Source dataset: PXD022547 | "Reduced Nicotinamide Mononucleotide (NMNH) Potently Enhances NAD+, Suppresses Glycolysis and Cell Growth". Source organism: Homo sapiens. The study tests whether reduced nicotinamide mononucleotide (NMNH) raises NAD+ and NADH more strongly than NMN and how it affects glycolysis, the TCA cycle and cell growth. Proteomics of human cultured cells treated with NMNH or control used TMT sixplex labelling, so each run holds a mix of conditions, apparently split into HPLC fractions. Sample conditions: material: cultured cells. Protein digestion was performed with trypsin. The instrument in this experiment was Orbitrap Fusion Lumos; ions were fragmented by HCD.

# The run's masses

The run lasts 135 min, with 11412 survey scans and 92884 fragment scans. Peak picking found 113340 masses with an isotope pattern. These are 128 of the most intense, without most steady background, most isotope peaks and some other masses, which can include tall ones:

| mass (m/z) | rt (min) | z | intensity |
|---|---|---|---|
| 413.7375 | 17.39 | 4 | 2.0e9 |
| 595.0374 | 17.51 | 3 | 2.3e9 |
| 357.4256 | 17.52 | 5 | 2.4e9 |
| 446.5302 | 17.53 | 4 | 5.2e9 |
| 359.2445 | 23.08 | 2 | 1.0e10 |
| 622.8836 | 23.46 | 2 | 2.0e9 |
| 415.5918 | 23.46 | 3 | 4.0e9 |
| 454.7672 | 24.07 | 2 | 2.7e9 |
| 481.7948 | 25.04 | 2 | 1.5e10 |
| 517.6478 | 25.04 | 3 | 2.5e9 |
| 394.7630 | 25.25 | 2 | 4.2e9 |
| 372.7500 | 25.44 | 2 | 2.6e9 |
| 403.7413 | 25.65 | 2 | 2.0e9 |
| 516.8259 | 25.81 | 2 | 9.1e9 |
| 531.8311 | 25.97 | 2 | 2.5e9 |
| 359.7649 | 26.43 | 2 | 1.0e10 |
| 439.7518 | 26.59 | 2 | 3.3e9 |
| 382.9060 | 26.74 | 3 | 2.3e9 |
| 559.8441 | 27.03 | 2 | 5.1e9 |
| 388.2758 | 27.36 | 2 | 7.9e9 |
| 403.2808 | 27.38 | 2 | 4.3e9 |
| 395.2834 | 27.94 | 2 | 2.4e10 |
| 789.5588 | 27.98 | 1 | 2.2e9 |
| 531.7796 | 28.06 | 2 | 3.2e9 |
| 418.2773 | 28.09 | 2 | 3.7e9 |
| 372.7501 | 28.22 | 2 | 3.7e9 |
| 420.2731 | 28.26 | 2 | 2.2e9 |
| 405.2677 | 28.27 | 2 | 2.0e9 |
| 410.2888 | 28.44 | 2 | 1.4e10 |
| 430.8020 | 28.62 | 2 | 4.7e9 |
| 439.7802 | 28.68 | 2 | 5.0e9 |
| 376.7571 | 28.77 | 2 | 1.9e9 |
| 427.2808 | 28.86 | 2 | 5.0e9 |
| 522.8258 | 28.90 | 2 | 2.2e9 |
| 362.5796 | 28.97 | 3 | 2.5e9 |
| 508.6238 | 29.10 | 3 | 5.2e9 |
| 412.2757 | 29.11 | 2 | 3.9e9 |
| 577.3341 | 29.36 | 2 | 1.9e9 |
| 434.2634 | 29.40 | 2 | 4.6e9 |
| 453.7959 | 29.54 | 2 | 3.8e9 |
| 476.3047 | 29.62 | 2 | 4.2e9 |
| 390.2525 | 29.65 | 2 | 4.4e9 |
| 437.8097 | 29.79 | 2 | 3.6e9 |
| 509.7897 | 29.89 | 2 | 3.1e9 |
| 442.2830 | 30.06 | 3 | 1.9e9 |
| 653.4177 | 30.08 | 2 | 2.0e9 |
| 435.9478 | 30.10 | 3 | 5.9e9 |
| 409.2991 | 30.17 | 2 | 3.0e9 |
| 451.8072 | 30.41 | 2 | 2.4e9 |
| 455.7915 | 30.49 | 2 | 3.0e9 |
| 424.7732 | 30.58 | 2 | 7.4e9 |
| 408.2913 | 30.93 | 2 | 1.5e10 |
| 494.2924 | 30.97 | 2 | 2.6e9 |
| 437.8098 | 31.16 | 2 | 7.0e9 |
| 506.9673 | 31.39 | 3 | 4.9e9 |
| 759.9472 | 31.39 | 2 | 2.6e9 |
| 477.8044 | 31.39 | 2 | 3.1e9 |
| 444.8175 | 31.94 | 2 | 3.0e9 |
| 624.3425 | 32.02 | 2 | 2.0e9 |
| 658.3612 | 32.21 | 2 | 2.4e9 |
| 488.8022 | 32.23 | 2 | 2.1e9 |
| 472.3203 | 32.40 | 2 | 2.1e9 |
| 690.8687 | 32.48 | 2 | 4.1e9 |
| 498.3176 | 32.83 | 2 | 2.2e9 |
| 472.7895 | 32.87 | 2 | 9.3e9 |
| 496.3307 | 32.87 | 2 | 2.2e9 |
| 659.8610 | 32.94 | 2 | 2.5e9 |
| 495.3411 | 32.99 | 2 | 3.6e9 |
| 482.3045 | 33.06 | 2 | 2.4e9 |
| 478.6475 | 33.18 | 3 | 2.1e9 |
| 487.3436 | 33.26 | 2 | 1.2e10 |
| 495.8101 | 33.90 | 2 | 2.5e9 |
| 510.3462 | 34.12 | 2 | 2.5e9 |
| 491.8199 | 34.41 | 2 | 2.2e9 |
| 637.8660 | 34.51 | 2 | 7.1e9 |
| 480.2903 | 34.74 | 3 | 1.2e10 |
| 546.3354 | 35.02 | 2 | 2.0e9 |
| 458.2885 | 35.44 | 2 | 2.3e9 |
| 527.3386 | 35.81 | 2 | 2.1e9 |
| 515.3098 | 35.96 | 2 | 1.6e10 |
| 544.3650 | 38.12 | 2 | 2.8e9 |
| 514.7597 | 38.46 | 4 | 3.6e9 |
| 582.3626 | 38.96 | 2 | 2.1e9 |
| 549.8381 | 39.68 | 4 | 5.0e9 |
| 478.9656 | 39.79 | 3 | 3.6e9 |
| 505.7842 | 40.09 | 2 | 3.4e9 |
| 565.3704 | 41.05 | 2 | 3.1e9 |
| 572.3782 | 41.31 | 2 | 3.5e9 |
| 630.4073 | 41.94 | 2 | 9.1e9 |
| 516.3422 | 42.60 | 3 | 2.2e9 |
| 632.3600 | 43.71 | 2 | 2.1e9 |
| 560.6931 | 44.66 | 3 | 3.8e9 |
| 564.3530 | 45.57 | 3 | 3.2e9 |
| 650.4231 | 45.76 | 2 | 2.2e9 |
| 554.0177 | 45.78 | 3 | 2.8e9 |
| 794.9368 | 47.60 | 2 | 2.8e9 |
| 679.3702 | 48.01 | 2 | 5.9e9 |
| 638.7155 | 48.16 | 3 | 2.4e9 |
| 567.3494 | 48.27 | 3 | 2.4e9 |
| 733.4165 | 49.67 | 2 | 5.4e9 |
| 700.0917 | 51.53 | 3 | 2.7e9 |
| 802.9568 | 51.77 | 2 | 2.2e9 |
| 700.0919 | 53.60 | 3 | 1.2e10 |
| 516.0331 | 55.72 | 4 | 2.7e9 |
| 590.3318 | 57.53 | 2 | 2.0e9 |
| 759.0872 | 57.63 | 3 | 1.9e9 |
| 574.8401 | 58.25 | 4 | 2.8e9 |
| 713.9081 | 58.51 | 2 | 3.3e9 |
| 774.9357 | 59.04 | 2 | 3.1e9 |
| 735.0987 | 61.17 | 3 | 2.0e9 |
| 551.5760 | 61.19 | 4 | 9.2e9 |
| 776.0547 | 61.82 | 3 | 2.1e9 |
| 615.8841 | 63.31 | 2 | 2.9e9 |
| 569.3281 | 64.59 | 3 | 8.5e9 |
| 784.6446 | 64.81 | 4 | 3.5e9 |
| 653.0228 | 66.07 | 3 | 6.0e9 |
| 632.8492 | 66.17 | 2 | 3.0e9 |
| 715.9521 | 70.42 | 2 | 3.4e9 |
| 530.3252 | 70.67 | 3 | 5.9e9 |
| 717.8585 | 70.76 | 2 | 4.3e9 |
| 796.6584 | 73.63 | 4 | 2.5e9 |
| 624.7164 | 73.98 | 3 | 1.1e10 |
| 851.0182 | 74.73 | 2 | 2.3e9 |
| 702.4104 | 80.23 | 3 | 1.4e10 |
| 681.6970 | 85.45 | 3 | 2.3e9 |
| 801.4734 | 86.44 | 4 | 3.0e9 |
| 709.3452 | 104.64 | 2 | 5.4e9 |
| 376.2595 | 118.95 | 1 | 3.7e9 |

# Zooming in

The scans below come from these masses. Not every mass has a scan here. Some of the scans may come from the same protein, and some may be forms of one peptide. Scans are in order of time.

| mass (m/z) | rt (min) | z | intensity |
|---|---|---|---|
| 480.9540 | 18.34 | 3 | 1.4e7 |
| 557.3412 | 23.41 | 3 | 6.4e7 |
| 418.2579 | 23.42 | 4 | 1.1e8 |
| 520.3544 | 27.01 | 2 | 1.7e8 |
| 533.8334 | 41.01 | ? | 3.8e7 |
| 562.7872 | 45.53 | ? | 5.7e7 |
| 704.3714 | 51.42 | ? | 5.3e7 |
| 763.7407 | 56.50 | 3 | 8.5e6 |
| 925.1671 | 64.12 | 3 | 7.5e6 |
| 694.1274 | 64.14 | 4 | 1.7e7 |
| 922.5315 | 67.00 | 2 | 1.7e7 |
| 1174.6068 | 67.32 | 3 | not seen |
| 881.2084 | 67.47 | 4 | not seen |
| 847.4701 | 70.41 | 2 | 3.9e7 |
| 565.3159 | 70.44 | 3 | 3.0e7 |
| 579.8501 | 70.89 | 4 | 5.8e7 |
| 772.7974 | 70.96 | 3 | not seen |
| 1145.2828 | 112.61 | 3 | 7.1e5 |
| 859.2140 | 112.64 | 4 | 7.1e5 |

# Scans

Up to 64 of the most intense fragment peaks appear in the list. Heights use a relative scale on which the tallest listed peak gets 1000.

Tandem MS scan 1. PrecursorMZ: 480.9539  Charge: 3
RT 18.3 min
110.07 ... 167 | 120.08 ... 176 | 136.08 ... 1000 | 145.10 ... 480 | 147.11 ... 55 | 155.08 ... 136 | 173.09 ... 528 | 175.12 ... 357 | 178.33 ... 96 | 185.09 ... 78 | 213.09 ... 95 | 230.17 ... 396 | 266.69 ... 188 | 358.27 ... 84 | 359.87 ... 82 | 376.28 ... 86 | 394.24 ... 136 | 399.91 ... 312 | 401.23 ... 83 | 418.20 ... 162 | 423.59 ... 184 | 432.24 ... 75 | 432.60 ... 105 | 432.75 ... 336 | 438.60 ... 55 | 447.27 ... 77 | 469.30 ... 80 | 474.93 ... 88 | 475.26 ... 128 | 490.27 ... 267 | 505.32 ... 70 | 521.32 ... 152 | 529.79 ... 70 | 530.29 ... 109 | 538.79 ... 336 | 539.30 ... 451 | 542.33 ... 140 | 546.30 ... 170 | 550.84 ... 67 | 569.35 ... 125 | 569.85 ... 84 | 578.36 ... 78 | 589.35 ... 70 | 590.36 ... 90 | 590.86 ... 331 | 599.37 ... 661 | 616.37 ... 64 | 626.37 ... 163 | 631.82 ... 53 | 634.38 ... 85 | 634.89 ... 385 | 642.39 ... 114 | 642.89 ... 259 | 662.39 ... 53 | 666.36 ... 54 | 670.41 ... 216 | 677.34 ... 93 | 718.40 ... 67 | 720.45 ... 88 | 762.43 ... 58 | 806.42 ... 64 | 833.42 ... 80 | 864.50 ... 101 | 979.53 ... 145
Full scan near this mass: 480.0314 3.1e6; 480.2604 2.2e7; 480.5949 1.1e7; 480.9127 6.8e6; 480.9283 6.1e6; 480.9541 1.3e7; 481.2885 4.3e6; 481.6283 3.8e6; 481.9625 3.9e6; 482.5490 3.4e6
Ranked matches:
- TAAPSVRPEK[+229.1629]R - 0.99
From: Ribosome biogenesis protein BOP1 (BOP1, Q14137)
Peaks accounted for:
y8 2+	599.37
b2	173.09
a2	145.10
cleaved tag	230.17
y9 2+	634.89
y1	175.12
y8-NH3 2+	590.86
y8 3+	399.91
y10 2+	670.41
y2 2+	266.69
y9 3+	423.59
y9-NH3 2+	626.37
y7-NH3 2+	542.33
b2-H2O	155.08
y8-H2O 2+	590.36
y10 3+	447.27
y7 2+	550.84
b8-H2O	762.43
b7-NH3	666.36

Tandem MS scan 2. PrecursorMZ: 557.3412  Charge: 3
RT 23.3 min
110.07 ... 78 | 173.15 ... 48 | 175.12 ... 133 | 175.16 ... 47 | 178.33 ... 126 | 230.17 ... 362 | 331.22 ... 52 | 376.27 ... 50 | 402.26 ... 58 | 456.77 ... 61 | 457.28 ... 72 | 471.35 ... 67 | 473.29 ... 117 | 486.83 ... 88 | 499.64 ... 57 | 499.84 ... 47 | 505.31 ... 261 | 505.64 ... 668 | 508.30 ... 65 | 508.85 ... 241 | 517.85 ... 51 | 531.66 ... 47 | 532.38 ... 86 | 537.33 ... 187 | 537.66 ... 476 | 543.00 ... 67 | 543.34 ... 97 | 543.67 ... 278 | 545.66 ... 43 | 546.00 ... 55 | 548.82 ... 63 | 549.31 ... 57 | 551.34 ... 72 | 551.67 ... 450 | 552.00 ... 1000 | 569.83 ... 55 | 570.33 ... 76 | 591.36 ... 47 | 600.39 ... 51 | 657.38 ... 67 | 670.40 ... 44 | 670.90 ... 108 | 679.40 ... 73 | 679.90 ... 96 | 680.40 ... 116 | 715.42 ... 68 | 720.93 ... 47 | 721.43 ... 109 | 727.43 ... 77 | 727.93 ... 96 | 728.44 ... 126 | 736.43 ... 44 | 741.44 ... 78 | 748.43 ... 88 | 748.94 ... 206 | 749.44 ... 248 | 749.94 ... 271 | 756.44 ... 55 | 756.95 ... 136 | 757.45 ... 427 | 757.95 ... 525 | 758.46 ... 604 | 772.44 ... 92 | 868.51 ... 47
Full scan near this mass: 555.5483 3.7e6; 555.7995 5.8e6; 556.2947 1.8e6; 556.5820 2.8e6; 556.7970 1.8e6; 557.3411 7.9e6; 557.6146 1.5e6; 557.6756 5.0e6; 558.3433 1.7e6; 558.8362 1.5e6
Relative to scan 1, this peptide measures about 229.16 Da heavier. The peaks in common include that scan's y1 and y10 2+. Shifted by that mass: that scan's b2 to 402.26.
Ranked matches:
- [+229.1629]-TAAPSVRPEK[+229.1629]R - 0.99
From: Ribosome biogenesis protein BOP1 (BOP1, Q14137)
Peaks accounted for:
parent-NH3 3+	551.67
cleaved tag	230.17
b8 2+	505.31
y1	175.12
b3	473.29
y2	532.38
y4-NH3	741.44
b9 2+ isotope	570.33
parent-H2O 3+	551.34
b5	657.38
b7 2+	456.77
b2	402.26
b9 2+	569.83
b6	756.44
b1	331.22
y10 2+	670.40

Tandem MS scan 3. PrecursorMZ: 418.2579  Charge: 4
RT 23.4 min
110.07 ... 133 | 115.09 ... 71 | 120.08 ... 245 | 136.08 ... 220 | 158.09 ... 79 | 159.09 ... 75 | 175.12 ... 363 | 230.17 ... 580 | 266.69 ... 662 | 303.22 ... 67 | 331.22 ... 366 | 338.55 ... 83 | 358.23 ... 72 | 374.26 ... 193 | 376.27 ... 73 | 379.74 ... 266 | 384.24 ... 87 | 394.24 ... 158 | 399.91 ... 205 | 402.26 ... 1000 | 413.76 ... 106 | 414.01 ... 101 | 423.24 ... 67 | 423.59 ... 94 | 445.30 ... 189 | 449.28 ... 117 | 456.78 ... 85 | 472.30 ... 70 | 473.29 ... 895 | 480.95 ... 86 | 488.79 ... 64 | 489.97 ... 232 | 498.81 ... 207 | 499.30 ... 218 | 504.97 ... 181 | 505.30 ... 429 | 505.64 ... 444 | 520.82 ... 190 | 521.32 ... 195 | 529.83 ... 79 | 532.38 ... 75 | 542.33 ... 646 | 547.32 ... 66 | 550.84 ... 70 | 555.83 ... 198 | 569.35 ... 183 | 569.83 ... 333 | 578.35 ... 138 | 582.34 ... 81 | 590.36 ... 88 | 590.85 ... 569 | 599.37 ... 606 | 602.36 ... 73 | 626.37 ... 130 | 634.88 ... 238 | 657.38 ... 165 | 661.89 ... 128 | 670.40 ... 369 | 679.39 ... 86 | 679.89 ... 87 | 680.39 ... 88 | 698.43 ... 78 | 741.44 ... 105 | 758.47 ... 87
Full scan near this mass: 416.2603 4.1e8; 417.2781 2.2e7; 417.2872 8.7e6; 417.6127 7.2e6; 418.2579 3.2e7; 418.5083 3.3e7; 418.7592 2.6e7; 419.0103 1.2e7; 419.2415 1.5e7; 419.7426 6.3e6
The same neutral mass as scan 2, at another charge and at about the same time. The peaks in common include scan 2's b3, b5, b7 2+, b8 2+, b9 2+, y1, y2 and y10 2+.
Ranked matches:
- [+229.1629]-TAAPSVRPEK[+229.1629]R - 0.99
From: Ribosome biogenesis protein BOP1 (BOP1, Q14137)
Peaks accounted for:
b2	402.26
b3	473.29
y2 2+	266.69
y7-NH3 2+	542.33
y8 2+	599.37
cleaved tag	230.17
y8-NH3 2+	590.85
b8 2+	505.30
y10 2+	670.40
b1	331.22
y1	175.12
b9 2+	569.83
y4 2+	379.74
y9 2+	634.88
b10 3+	499.30
y6-NH3 2+	498.81
y8 3+	399.91
a2	374.26
a3	445.30
b5	657.38
y9-NH3 2+	626.37
y10-NH3 2+	661.89
y5-NH3 2+	449.28
parent-H2O 4+	413.76
y4-NH3	741.44
parent-H2O 4+ isotope	414.01
y9 3+	423.59
y8-H2O 2+	590.36
y4	758.47
b2-H2O	384.24
b7 2+	456.78
y6 3+	338.55
y1-NH3	158.09
y2	532.38
y7 2+	550.84
a1	303.22

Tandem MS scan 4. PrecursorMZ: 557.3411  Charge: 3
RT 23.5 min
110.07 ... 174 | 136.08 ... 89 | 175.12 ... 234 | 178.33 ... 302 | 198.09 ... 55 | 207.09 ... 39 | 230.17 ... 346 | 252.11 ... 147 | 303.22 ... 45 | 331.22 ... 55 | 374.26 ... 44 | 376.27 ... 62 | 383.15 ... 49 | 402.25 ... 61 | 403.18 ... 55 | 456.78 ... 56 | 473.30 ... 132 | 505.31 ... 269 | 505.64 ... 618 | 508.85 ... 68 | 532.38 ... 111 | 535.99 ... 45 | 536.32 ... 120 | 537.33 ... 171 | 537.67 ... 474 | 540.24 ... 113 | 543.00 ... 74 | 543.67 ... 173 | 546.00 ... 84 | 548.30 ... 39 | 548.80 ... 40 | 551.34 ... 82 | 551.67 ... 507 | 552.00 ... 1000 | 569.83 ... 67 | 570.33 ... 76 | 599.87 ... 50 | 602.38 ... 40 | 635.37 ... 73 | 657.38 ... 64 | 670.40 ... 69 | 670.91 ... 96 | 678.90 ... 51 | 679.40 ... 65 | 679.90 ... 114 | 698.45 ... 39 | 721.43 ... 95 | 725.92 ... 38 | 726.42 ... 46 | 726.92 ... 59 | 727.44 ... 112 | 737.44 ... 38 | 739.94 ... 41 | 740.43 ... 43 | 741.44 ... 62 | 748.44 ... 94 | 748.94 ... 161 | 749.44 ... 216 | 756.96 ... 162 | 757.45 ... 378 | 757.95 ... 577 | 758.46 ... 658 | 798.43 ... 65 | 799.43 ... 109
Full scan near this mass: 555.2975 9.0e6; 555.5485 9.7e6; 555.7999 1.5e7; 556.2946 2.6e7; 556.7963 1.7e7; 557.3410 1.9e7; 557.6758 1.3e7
The same precursor as scan 2 and at about the same time. The peaks in common include that scan's b2, b3, b5, b7 2+, b9 2+, y1, y2 and y10 2+.
Ranked matches:
- [+229.1629]-TAAPSVRPEK[+229.1629]R - 0.99
From: Ribosome biogenesis protein BOP1 (BOP1, Q14137)
Peaks accounted for:
parent-NH3 3+ isotope	552.00
parent-NH3 3+	551.67
cleaved tag	230.17
y1	175.12
b3	473.30
y2	532.38
y10 2+ isotope	670.91
parent-H2O 3+	551.34
b9 2+ isotope	570.33
y10 2+	670.40
b9 2+	569.83
b5	657.38
y4-NH3	741.44
b2	402.25
b7 2+	456.78
b1	331.22
a1	303.22
a2	374.26
b10-NH3 2+ isotope	740.43
b10-NH3 2+	739.94

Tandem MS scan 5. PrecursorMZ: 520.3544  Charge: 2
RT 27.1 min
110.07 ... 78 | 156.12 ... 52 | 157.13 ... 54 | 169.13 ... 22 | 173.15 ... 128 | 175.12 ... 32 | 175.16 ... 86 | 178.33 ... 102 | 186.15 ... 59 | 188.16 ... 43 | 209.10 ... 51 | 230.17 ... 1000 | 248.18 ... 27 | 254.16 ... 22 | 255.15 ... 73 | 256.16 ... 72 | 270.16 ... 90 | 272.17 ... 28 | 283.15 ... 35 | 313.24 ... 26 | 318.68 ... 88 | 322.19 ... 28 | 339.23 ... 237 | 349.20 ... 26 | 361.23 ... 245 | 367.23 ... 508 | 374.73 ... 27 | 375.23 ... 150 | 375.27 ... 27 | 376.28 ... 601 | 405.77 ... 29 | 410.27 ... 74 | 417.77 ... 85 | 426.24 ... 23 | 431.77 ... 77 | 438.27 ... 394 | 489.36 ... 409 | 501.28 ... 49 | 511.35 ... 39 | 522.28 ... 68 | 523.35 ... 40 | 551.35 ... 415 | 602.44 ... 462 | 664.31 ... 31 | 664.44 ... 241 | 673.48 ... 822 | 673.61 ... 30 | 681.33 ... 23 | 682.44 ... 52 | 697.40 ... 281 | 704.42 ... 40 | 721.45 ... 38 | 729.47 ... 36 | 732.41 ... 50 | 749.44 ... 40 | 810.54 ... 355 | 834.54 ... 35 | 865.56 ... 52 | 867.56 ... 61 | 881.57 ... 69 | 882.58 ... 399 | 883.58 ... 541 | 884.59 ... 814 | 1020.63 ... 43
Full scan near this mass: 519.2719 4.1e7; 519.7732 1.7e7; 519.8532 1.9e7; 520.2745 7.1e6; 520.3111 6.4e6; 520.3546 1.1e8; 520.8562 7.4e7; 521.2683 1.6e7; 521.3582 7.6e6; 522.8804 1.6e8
Ranked matches: unknown

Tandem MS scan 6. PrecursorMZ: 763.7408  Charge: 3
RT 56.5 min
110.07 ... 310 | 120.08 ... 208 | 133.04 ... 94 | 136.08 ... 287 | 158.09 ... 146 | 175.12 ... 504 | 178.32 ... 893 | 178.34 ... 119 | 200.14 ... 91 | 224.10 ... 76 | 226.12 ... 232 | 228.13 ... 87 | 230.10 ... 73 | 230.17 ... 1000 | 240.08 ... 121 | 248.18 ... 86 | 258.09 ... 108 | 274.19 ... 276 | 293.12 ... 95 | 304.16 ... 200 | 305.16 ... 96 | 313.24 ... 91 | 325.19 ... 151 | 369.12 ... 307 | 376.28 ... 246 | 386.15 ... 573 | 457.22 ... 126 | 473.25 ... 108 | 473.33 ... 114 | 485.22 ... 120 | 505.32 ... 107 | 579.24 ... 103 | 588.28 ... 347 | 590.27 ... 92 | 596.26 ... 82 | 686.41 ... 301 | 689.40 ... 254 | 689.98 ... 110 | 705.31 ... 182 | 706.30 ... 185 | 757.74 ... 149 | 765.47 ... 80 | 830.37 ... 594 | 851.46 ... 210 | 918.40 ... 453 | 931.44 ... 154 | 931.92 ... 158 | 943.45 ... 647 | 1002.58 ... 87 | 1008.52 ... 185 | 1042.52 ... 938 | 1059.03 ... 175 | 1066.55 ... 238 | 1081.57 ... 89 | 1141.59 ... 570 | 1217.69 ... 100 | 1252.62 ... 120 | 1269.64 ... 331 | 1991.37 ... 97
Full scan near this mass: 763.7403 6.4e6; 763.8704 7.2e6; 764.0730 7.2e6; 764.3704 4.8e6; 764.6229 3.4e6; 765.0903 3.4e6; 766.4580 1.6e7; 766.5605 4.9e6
Ranked matches:
- [+229.1629]-GGEDTNDLQQK[+229.1629]LEEVR - 0.90
From: Isoform 3 of Protein Wiz (WIZ, O95785-3) (or a close relative)
Peaks accounted for:
cleaved tag	230.17
y1	175.12
b7	918.40
b4	588.28
y9 2+	686.41
y2	274.19
y12 2+	851.46
b14 2+	1008.52
parent-H2O 3+	757.74
y1-NH3	158.09
b3	473.25

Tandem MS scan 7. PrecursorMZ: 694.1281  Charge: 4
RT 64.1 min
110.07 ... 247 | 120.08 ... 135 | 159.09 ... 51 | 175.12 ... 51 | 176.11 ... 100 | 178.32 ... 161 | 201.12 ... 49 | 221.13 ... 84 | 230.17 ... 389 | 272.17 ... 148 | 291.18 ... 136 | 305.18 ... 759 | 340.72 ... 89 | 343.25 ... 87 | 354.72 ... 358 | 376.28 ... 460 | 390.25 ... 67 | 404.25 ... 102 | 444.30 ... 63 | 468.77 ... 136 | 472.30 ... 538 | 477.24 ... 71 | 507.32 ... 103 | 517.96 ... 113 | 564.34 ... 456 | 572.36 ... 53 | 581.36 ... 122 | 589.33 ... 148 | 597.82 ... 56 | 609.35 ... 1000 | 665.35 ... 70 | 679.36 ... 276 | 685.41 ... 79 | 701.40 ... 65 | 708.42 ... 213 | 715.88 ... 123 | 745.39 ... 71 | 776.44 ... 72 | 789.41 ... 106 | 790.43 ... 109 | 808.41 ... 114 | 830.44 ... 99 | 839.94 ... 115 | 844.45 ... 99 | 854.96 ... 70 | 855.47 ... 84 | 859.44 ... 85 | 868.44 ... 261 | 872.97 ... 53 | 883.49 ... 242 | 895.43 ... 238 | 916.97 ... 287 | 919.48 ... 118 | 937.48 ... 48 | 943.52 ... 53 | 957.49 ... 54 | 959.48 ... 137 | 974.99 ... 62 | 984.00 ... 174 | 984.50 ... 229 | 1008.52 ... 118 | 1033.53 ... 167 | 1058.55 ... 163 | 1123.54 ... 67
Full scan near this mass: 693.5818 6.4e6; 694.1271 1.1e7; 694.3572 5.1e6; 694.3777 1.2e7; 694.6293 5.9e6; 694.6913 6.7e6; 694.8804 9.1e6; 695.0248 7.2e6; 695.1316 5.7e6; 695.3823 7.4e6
Ranked matches:
- [+229.1629]-LEHVVEEEK[+229.1629]VDISEDGMK[+229.1629] - 0.99
From: Replication factor C subunit 5 (RFC5, P40937)
Peaks accounted for:
b3	609.35
b3 2+	305.18
b2	472.30
y1	376.28
y3	564.34
cleaved tag	230.17
b4 2+	354.72
y4	679.36
Imm-H	110.07
b11 2+	883.49
y6	895.43
y13 2+ isotope	984.50
b4	708.42
y13 2+	984.00
y14 2+	1033.53
b11 3+	589.33
b6 2+	468.77
a3	581.36
y12 2+	919.48
y7	1008.52
y5	808.41
b9 3+	517.96
y2	507.32
b5 2+	404.25
b1	343.25
y11 2+ isotope	855.47
b9 2+	776.44
int(EEEK[+229.1629])	745.39
y11 2+	854.96
y8	1123.54
int(EK[+229.1629]VD)	701.40
a2	444.30
y13-H2O 2+	974.99
b8 2+	597.82
int(K[+229.1629]VD)	572.36
int(IS)	201.12

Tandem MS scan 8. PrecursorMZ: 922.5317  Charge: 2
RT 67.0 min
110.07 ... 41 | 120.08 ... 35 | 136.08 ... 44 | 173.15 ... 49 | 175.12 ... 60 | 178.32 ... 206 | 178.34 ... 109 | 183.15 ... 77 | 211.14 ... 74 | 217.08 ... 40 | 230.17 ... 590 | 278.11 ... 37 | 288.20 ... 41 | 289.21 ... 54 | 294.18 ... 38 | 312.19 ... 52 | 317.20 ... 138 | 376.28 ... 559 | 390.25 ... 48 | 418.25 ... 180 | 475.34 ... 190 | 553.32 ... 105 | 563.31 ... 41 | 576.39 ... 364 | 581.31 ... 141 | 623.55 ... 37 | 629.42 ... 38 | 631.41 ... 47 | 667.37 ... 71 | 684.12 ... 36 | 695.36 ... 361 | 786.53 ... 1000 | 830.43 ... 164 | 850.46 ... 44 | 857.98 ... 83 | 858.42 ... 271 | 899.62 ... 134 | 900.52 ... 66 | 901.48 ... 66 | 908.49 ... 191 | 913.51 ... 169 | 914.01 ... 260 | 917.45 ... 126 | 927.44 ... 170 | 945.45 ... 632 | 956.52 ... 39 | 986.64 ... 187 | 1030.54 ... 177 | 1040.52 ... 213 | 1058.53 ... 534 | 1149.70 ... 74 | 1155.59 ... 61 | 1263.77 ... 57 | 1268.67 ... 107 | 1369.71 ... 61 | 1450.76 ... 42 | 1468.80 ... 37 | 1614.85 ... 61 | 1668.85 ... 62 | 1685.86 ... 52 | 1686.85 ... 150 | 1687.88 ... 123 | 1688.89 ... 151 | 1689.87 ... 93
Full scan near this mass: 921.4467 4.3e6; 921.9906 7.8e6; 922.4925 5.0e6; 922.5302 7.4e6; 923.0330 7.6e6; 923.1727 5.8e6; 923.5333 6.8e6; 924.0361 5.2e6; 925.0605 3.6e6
Ranked matches:
- [+229.1629]-STYNYSLPITVK[+229.1629] - 0.99
From: General transcription factor 3C polypeptide 5 (GTF3C5, Q9Y5Q8)
Peaks accounted for:
y5	786.53
b6	945.45
cleaved tag	230.17
y1	376.28
b7	1058.53
y3	576.39
b4	695.36
b5	858.42
b7-H2O	1040.52
y2	475.34
y7	986.64
b2	418.25
a7	1030.54
b6-H2O	927.44
a5	830.43
b3	581.31
b1	317.20
y6	899.62
a6	917.45
b9	1268.67
a3	553.32
int(LP-CO)	183.15
int(LP)	211.14
a4	667.37
b10	1369.71
b8	1155.59
a1	289.21
int(PIT)	312.19
a2	390.25
Imm-Y	136.08
b11-H2O	1450.76
b3-H2O	563.31
int(PIT-H2O)	294.18
int(YN)	278.11
b11	1468.80

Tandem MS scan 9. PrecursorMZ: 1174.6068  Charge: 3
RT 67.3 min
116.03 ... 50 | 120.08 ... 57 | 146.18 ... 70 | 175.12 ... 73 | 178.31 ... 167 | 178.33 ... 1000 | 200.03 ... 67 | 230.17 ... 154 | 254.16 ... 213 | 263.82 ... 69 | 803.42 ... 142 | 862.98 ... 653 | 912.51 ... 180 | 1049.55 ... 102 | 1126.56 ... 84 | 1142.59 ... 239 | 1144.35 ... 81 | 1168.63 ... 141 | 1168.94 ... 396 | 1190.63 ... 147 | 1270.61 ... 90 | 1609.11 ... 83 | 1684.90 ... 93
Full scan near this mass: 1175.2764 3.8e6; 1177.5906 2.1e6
Ranked matches:
- RPHNAIFVNFEDEEVPK[+229.1629]QPLEAAAQTWR - 0.90
From: General transcription factor 3C polypeptide 5 (GTF3C5, Q9Y5Q8)
Peaks accounted for:
y13 2+	862.98
parent-NH3 3+	1168.94
y10	1142.59
b2	254.16
y14 2+	912.51
cleaved tag	230.17
b18 2+	1190.63
y7	803.42
b9	1049.55
y1	175.12
Imm-F	120.08

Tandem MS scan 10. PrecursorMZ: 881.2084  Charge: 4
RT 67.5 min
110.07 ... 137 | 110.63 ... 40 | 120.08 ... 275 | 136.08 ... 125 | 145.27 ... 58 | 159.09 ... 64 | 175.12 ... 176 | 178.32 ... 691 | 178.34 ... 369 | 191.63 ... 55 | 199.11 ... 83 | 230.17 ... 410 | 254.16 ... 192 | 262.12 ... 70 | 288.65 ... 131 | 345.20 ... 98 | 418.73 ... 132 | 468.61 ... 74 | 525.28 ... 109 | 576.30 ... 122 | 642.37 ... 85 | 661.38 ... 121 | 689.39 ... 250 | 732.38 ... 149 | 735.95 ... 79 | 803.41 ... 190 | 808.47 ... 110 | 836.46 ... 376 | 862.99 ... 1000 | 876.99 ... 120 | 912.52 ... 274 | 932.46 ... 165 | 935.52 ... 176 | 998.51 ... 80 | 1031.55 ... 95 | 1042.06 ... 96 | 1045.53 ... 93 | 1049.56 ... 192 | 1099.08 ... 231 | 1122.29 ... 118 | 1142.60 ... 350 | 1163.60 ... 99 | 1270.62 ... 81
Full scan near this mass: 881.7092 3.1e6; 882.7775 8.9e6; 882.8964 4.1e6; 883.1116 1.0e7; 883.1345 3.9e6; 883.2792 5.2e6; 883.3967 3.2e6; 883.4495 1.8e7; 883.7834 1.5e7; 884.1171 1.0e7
Same neutral mass as scan 9, in a different charge state and at about the same time. Shared peaks include that scan's b2, b9, y1, y7, y10, y13 2+ and y14 2+.
Ranked matches:
- RPHNAIFVNFEDEEVPK[+229.1629]QPLEAAAQTWR - 0.99
From: General transcription factor 3C polypeptide 5 (GTF3C5, Q9Y5Q8)
Peaks accounted for:
y13 2+	862.99
cleaved tag	230.17
b7	836.46
y10	1142.60
Imm-F	120.08
y14 2+	912.52
b6	689.39
y17 2+	1099.08
b2	254.16
b9	1049.56
y7	803.41
y1	175.12
b8	935.52
y8	932.46
y6	732.38
Imm-H	110.07
b7 2+	418.73
b5 2+	288.65
b5	576.30
b9 2+	525.28
y18 2+	1163.60
b6 2+	345.20
b9-H2O	1031.55
y9	1045.53
int(NF)	262.12
Imm-W	159.09

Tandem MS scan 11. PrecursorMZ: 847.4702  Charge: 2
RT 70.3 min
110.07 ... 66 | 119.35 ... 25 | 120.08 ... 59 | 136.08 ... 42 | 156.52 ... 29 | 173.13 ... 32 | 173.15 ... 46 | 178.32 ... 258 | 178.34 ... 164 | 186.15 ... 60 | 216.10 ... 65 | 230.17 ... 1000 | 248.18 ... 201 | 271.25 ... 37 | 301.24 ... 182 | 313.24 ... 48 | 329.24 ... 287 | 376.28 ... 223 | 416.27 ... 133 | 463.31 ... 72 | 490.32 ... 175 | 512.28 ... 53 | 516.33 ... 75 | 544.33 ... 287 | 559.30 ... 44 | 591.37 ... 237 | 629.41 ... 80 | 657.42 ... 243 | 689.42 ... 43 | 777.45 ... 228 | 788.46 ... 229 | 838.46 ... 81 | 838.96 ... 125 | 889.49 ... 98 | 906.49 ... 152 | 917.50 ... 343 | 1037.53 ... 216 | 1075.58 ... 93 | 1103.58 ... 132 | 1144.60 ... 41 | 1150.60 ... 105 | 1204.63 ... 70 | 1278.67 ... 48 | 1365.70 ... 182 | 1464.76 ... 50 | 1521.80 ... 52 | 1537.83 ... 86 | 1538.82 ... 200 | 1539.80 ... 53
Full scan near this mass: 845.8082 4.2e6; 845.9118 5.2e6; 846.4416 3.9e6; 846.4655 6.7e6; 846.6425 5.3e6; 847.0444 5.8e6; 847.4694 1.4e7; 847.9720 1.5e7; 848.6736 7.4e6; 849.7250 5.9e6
Ranked matches:
- [+229.1629]-VSQLMEWTNK[+229.1629] - 0.99
From: Dolichyl-diphosphooligosaccharide--protein glycosyltransferase subunit MAGT1 (MAGT1, Q9H0U3)
Peaks accounted for:
cleaved tag	230.17
b6	917.50
b3	544.33
b1	329.24
b4	657.42
y3	591.37
b5	788.46
y4	777.45
y1	376.28
y6	1037.53
y9	1365.70
a1	301.24
y2	490.32
y5	906.49
b2	416.27
b7	1103.58
parent-NH3 2+	838.96
y7	1150.60
a7	1075.58
parent-H2O 2+	838.46
a4	629.41
a3	516.33
b8	1204.63
int(SQ)	216.10
y8	1278.67

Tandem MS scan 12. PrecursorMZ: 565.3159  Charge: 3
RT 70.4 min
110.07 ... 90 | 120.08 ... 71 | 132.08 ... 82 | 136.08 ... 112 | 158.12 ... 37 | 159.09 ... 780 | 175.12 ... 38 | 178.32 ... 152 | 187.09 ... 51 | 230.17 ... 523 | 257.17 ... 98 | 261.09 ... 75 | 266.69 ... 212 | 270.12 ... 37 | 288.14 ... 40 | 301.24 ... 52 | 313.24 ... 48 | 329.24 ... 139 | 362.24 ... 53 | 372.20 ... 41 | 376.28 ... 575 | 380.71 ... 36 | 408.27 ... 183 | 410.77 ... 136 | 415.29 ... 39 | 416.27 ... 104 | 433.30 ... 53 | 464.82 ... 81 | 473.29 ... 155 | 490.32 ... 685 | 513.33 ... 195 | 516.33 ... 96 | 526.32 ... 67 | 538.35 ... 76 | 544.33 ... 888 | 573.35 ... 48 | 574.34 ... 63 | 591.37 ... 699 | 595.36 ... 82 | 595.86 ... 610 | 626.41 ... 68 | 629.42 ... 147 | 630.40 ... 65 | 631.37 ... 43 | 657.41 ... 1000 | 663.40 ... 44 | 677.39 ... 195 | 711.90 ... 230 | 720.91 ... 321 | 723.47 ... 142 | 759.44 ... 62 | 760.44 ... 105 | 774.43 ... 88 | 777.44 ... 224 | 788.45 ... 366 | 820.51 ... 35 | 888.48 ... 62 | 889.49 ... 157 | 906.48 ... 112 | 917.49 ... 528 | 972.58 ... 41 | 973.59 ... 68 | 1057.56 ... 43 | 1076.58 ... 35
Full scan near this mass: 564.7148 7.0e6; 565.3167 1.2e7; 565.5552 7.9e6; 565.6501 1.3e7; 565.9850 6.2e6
The same neutral mass as scan 11, at another charge and at about the same time. Recurring here: that scan's b4, b5, b6, y1, y2, y3, y4 and y5.
Ranked matches:
- [+229.1629]-VSQLMEWTNK[+229.1629] - 0.99
From: Dolichyl-diphosphooligosaccharide--protein glycosyltransferase subunit MAGT1 (MAGT1, Q9H0U3)
Peaks accounted for:
b4	657.41
b3	544.33
Imm-W	159.09
y3	591.37
y2	490.32
y1	376.28
b6	917.49
cleaved tag	230.17
b5	788.45
y4	777.44
y2-NH3	473.29
a4	629.42
b1	329.24
y5	906.48
b2	416.27
a3	516.33
int(ME)	261.09
b3-H2O	526.32
y3-NH3	574.34
y4-H2O	759.44
y5-H2O	888.48
a1	301.24
y3-H2O	573.35
int(WT)	288.14
int(WT-H2O)	270.12
y4-NH3 2+	380.71

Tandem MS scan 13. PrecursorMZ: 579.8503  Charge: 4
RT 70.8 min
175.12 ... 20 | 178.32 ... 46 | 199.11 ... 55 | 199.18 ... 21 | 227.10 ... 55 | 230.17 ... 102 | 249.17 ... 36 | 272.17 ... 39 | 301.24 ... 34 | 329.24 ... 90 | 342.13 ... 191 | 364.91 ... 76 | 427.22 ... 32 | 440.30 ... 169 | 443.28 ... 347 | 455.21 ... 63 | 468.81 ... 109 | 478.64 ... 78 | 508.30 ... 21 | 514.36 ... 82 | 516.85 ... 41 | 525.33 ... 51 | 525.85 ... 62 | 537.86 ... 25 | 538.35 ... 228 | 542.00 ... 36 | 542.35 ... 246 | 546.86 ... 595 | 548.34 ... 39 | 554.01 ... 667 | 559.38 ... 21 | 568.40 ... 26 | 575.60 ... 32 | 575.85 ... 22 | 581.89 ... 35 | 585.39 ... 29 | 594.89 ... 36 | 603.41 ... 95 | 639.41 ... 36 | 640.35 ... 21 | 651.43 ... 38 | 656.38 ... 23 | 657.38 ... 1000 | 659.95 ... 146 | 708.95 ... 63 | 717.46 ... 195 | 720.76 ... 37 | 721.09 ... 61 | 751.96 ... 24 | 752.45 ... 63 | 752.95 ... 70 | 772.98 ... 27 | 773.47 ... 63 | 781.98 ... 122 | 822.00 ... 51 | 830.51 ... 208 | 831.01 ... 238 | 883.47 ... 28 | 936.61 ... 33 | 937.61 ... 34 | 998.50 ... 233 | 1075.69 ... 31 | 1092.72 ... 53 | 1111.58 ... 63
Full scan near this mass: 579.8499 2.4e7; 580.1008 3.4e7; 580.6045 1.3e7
Ranked matches:
- [+229.1629]-VNVDPEDLIPK[+229.1629]LPRPR - 0.99
From: Ribosome biogenesis protein BOP1 (BOP1, Q14137)
Peaks accounted for:
b4	657.38
y12 3+	554.01
y7 2+	546.86
b2	443.28
b3	542.35
y12 2+ isotope	831.01
b7	998.50
y7-NH3 2+	538.35
y12 2+	830.51
y10 2+	717.46
int(DPE)	342.13
y9 3+	440.30
y9 2+	659.95
y11 2+	781.98
cleaved tag	230.17
y8 2+	603.41
b1	329.24
a3	514.36
y10 3+	478.64
y7 3+	364.91
y11-NH3 2+	773.47
int(PEDL)	455.21
y10-NH3 2+	708.95
b8	1111.58
int(PE-CO)	199.11
int(PE)	227.10
y7	1092.72
y12-NH3 2+	822.00
y4	525.33
y2	272.17
y9-NH3 2+	651.43
y8-NH3 2+	594.89
a1	301.24
parent-NH3 4+	575.60
y7-NH3	1075.69
b6	883.47
y11-H2O 2+	772.98
int(IPK[+229.1629])	568.40
parent-NH3 4+ isotope	575.85
b4-NH3	640.35
y4-NH3	508.30
y1	175.12

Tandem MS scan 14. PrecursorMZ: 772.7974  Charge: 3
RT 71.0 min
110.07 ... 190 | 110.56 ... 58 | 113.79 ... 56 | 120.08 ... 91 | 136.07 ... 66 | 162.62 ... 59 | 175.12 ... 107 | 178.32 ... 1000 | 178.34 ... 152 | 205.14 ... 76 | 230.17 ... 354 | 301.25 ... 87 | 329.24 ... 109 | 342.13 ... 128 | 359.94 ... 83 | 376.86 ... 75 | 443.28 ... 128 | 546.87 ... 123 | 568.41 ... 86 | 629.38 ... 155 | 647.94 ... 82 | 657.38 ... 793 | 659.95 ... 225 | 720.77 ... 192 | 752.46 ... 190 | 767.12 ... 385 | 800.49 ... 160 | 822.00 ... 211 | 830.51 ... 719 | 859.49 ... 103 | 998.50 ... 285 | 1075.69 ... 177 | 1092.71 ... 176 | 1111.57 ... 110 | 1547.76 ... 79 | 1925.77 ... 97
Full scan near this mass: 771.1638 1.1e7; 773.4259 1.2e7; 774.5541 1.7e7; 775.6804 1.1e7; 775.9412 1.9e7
Same neutral mass as scan 13, in a different charge state and at about the same time. Shared peaks include scan 13's b4, b7, b8, y1, y7, y7 2+, y9 2+ and y12 2+.
Ranked matches:
- [+229.1629]-VNVDPEDLIPK[+229.1629]LPRPR - 0.90
From: Ribosome biogenesis protein BOP1 (BOP1, Q14137)
Peaks accounted for:
b4	657.38
y12 2+	830.51
parent-NH3 3+	767.12
cleaved tag	230.17
b7	998.50
y9 2+	659.95
y12-NH3 2+	822.00
y7-NH3	1075.69
y7	1092.71
a4	629.38
int(DPE)	342.13
b2	443.28
y7 2+	546.87
b8	1111.57
b1	329.24
y1	175.12
a1	301.25

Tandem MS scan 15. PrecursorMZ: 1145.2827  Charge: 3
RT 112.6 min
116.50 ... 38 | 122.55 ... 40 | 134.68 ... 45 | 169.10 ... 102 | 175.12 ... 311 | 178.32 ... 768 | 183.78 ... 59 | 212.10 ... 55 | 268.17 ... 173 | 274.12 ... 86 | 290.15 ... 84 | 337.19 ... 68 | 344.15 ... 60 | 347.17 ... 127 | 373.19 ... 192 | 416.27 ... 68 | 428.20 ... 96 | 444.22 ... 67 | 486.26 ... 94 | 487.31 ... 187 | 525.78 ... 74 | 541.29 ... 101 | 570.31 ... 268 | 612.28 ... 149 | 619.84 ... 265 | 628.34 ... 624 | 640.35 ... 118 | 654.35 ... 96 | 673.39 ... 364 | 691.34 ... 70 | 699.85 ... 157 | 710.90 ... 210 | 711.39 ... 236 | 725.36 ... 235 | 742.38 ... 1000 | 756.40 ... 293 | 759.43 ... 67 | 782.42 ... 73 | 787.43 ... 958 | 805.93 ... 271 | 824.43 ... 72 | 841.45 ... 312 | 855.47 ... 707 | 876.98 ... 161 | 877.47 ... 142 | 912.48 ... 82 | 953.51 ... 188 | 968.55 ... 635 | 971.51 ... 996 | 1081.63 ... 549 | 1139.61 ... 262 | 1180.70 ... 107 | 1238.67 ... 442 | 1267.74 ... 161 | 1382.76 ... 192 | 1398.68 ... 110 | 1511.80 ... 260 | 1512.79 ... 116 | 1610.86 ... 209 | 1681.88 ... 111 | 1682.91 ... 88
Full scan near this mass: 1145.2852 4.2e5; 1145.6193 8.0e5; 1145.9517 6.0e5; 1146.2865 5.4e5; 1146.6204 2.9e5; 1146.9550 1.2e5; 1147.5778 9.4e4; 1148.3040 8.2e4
Ranked matches:
- [+229.1629]-SVAWNPSPAVC[+57.0215]LVAAAVEDSVLLLNPALGDR - 0.99
From: Ribosome biogenesis protein BOP1 (BOP1, Q14137)
Peaks accounted for:
y7	742.38
b7	971.51
b5	787.43
y8	855.47
y9	968.55
y6	628.34
y10	1081.63
b10	1238.67
b4	673.39
y16 2+	841.45
y1	175.12
y14 2+	756.40
y15 2+	805.93
b9	1139.61
y7-NH3	725.36
b13	1610.86
int(VC[+57.0215]L)	373.19
y13	1382.76
b7-H2O	953.51
b3	487.31
int(PAV)	268.17
y17 2+	876.98
y12	1267.74
int(PSPAVC[+57.0215])	612.28
y3	347.17
int(PAVC[+57.0215]LV)	640.35
b14	1681.88
y11	1180.70
int(PA)	169.10
int(PAVC[+57.0215])	428.20
int(C[+57.0215]L)	274.12
y2	290.15
b2	416.27
a5	759.43
int(AVC[+57.0215]L)	444.22
int(VED)	344.15
int(NP)	212.10

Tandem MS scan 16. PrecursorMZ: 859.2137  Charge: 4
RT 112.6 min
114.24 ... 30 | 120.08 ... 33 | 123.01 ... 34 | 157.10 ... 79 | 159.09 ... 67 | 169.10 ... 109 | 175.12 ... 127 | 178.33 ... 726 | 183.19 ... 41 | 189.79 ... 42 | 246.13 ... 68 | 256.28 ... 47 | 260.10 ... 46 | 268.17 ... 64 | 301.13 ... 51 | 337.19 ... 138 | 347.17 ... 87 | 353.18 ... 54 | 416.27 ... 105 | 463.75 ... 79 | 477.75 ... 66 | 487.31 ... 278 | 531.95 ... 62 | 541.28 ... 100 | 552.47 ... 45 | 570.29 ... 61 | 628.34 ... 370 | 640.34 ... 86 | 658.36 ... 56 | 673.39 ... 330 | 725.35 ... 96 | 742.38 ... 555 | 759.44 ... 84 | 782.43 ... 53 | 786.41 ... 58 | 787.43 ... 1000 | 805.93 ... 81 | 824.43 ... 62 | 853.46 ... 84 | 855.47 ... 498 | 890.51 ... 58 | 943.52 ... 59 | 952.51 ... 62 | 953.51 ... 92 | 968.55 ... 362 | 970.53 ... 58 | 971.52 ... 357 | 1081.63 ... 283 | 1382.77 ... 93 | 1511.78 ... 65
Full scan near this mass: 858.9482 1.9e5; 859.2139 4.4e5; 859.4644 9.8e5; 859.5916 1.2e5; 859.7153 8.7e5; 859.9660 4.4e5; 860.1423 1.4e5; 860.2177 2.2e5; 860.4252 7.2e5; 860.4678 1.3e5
Same neutral mass as scan 15, at another charge and at about the same time. The peaks in common include scan 15's y3, y6, y7, y8, y9, y10, y13 and y15 2+.
Ranked matches:
- [+229.1629]-SVAWNPSPAVC[+57.0215]LVAAAVEDSVLLLNPALGDR - 0.99
From: Ribosome biogenesis protein BOP1 (BOP1, Q14137)
Peaks accounted for:
b5	787.43
y7	742.38
y8	855.47
y6	628.34
y9	968.55
b7	971.52
b4	673.39
y10	1081.63
b3	487.31
y1	175.12
int(PA)	169.10
b2	416.27
int(PAVC[+57.0215]L)	541.28
y7-NH3	725.35
y13	1382.77
b7-H2O	953.51
y3	347.17
a5	759.44
y15 2+	805.93
Imm-W	159.09
b12	1511.78
int(PAV)	268.17
a7	943.52
int(PSPA)	353.18
int(WN)	301.13
int(VC[+57.0215])	260.10

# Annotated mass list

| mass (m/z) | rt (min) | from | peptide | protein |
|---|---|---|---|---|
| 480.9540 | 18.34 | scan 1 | TAAPSVRPEK[+229.1629]R | BOP1 |
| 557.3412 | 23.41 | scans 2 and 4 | [+229.1629]-TAAPSVRPEK[+229.1629]R | BOP1 |
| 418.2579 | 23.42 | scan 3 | [+229.1629]-TAAPSVRPEK[+229.1629]R | BOP1 |
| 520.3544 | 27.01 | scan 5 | unassigned | - |
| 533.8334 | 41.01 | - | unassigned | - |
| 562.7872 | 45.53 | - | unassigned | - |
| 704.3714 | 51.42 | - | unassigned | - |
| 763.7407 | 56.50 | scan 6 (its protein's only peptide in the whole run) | [+229.1629]-GGEDTNDLQQK[+229.1629]LEEVR | WIZ (or a close relative) (rests on one peptide) |
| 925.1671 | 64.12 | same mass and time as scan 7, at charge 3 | [+229.1629]-LEHVVEEEK[+229.1629]VDISEDGMK[+229.1629] | RFC5 |
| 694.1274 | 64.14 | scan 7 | [+229.1629]-LEHVVEEEK[+229.1629]VDISEDGMK[+229.1629] | RFC5 |
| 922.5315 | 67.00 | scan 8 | [+229.1629]-STYNYSLPITVK[+229.1629] | GTF3C5 |
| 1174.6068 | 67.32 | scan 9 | RPHNAIFVNFEDEEVPK[+229.1629]QPLEAAAQTWR | GTF3C5 |
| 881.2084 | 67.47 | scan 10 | RPHNAIFVNFEDEEVPK[+229.1629]QPLEAAAQTWR | GTF3C5 |
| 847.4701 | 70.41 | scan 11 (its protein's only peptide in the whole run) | [+229.1629]-VSQLMEWTNK[+229.1629] | MAGT1 (rests on one peptide) |
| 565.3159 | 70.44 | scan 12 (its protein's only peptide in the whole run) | [+229.1629]-VSQLMEWTNK[+229.1629] | MAGT1 (rests on one peptide) |
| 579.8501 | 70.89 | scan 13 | [+229.1629]-VNVDPEDLIPK[+229.1629]LPRPR | BOP1 |
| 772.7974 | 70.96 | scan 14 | [+229.1629]-VNVDPEDLIPK[+229.1629]LPRPR | BOP1 |
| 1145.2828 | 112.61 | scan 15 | [+229.1629]-SVAWNPSPAVC[+57.0215]LVAAAVEDSVLLLNPALGDR | BOP1 |
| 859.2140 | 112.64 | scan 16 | [+229.1629]-SVAWNPSPAVC[+57.0215]LVAAAVEDSVLLLNPALGDR | BOP1 |

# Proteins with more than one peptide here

- Scans 1, 2, 3, 4, 13, 14, 15 and 16: 3 peptides of Ribosome biogenesis protein BOP1 (BOP1, Q14137). These scans cover residues 10-20, 381-396 and 459-489 of its 746 residues.
- Scans 8, 9 and 10: 2 peptides of General transcription factor 3C polypeptide 5 (GTF3C5, Q9Y5Q8). These scans cover residues 212-239 and 343-354 of its 519 residues.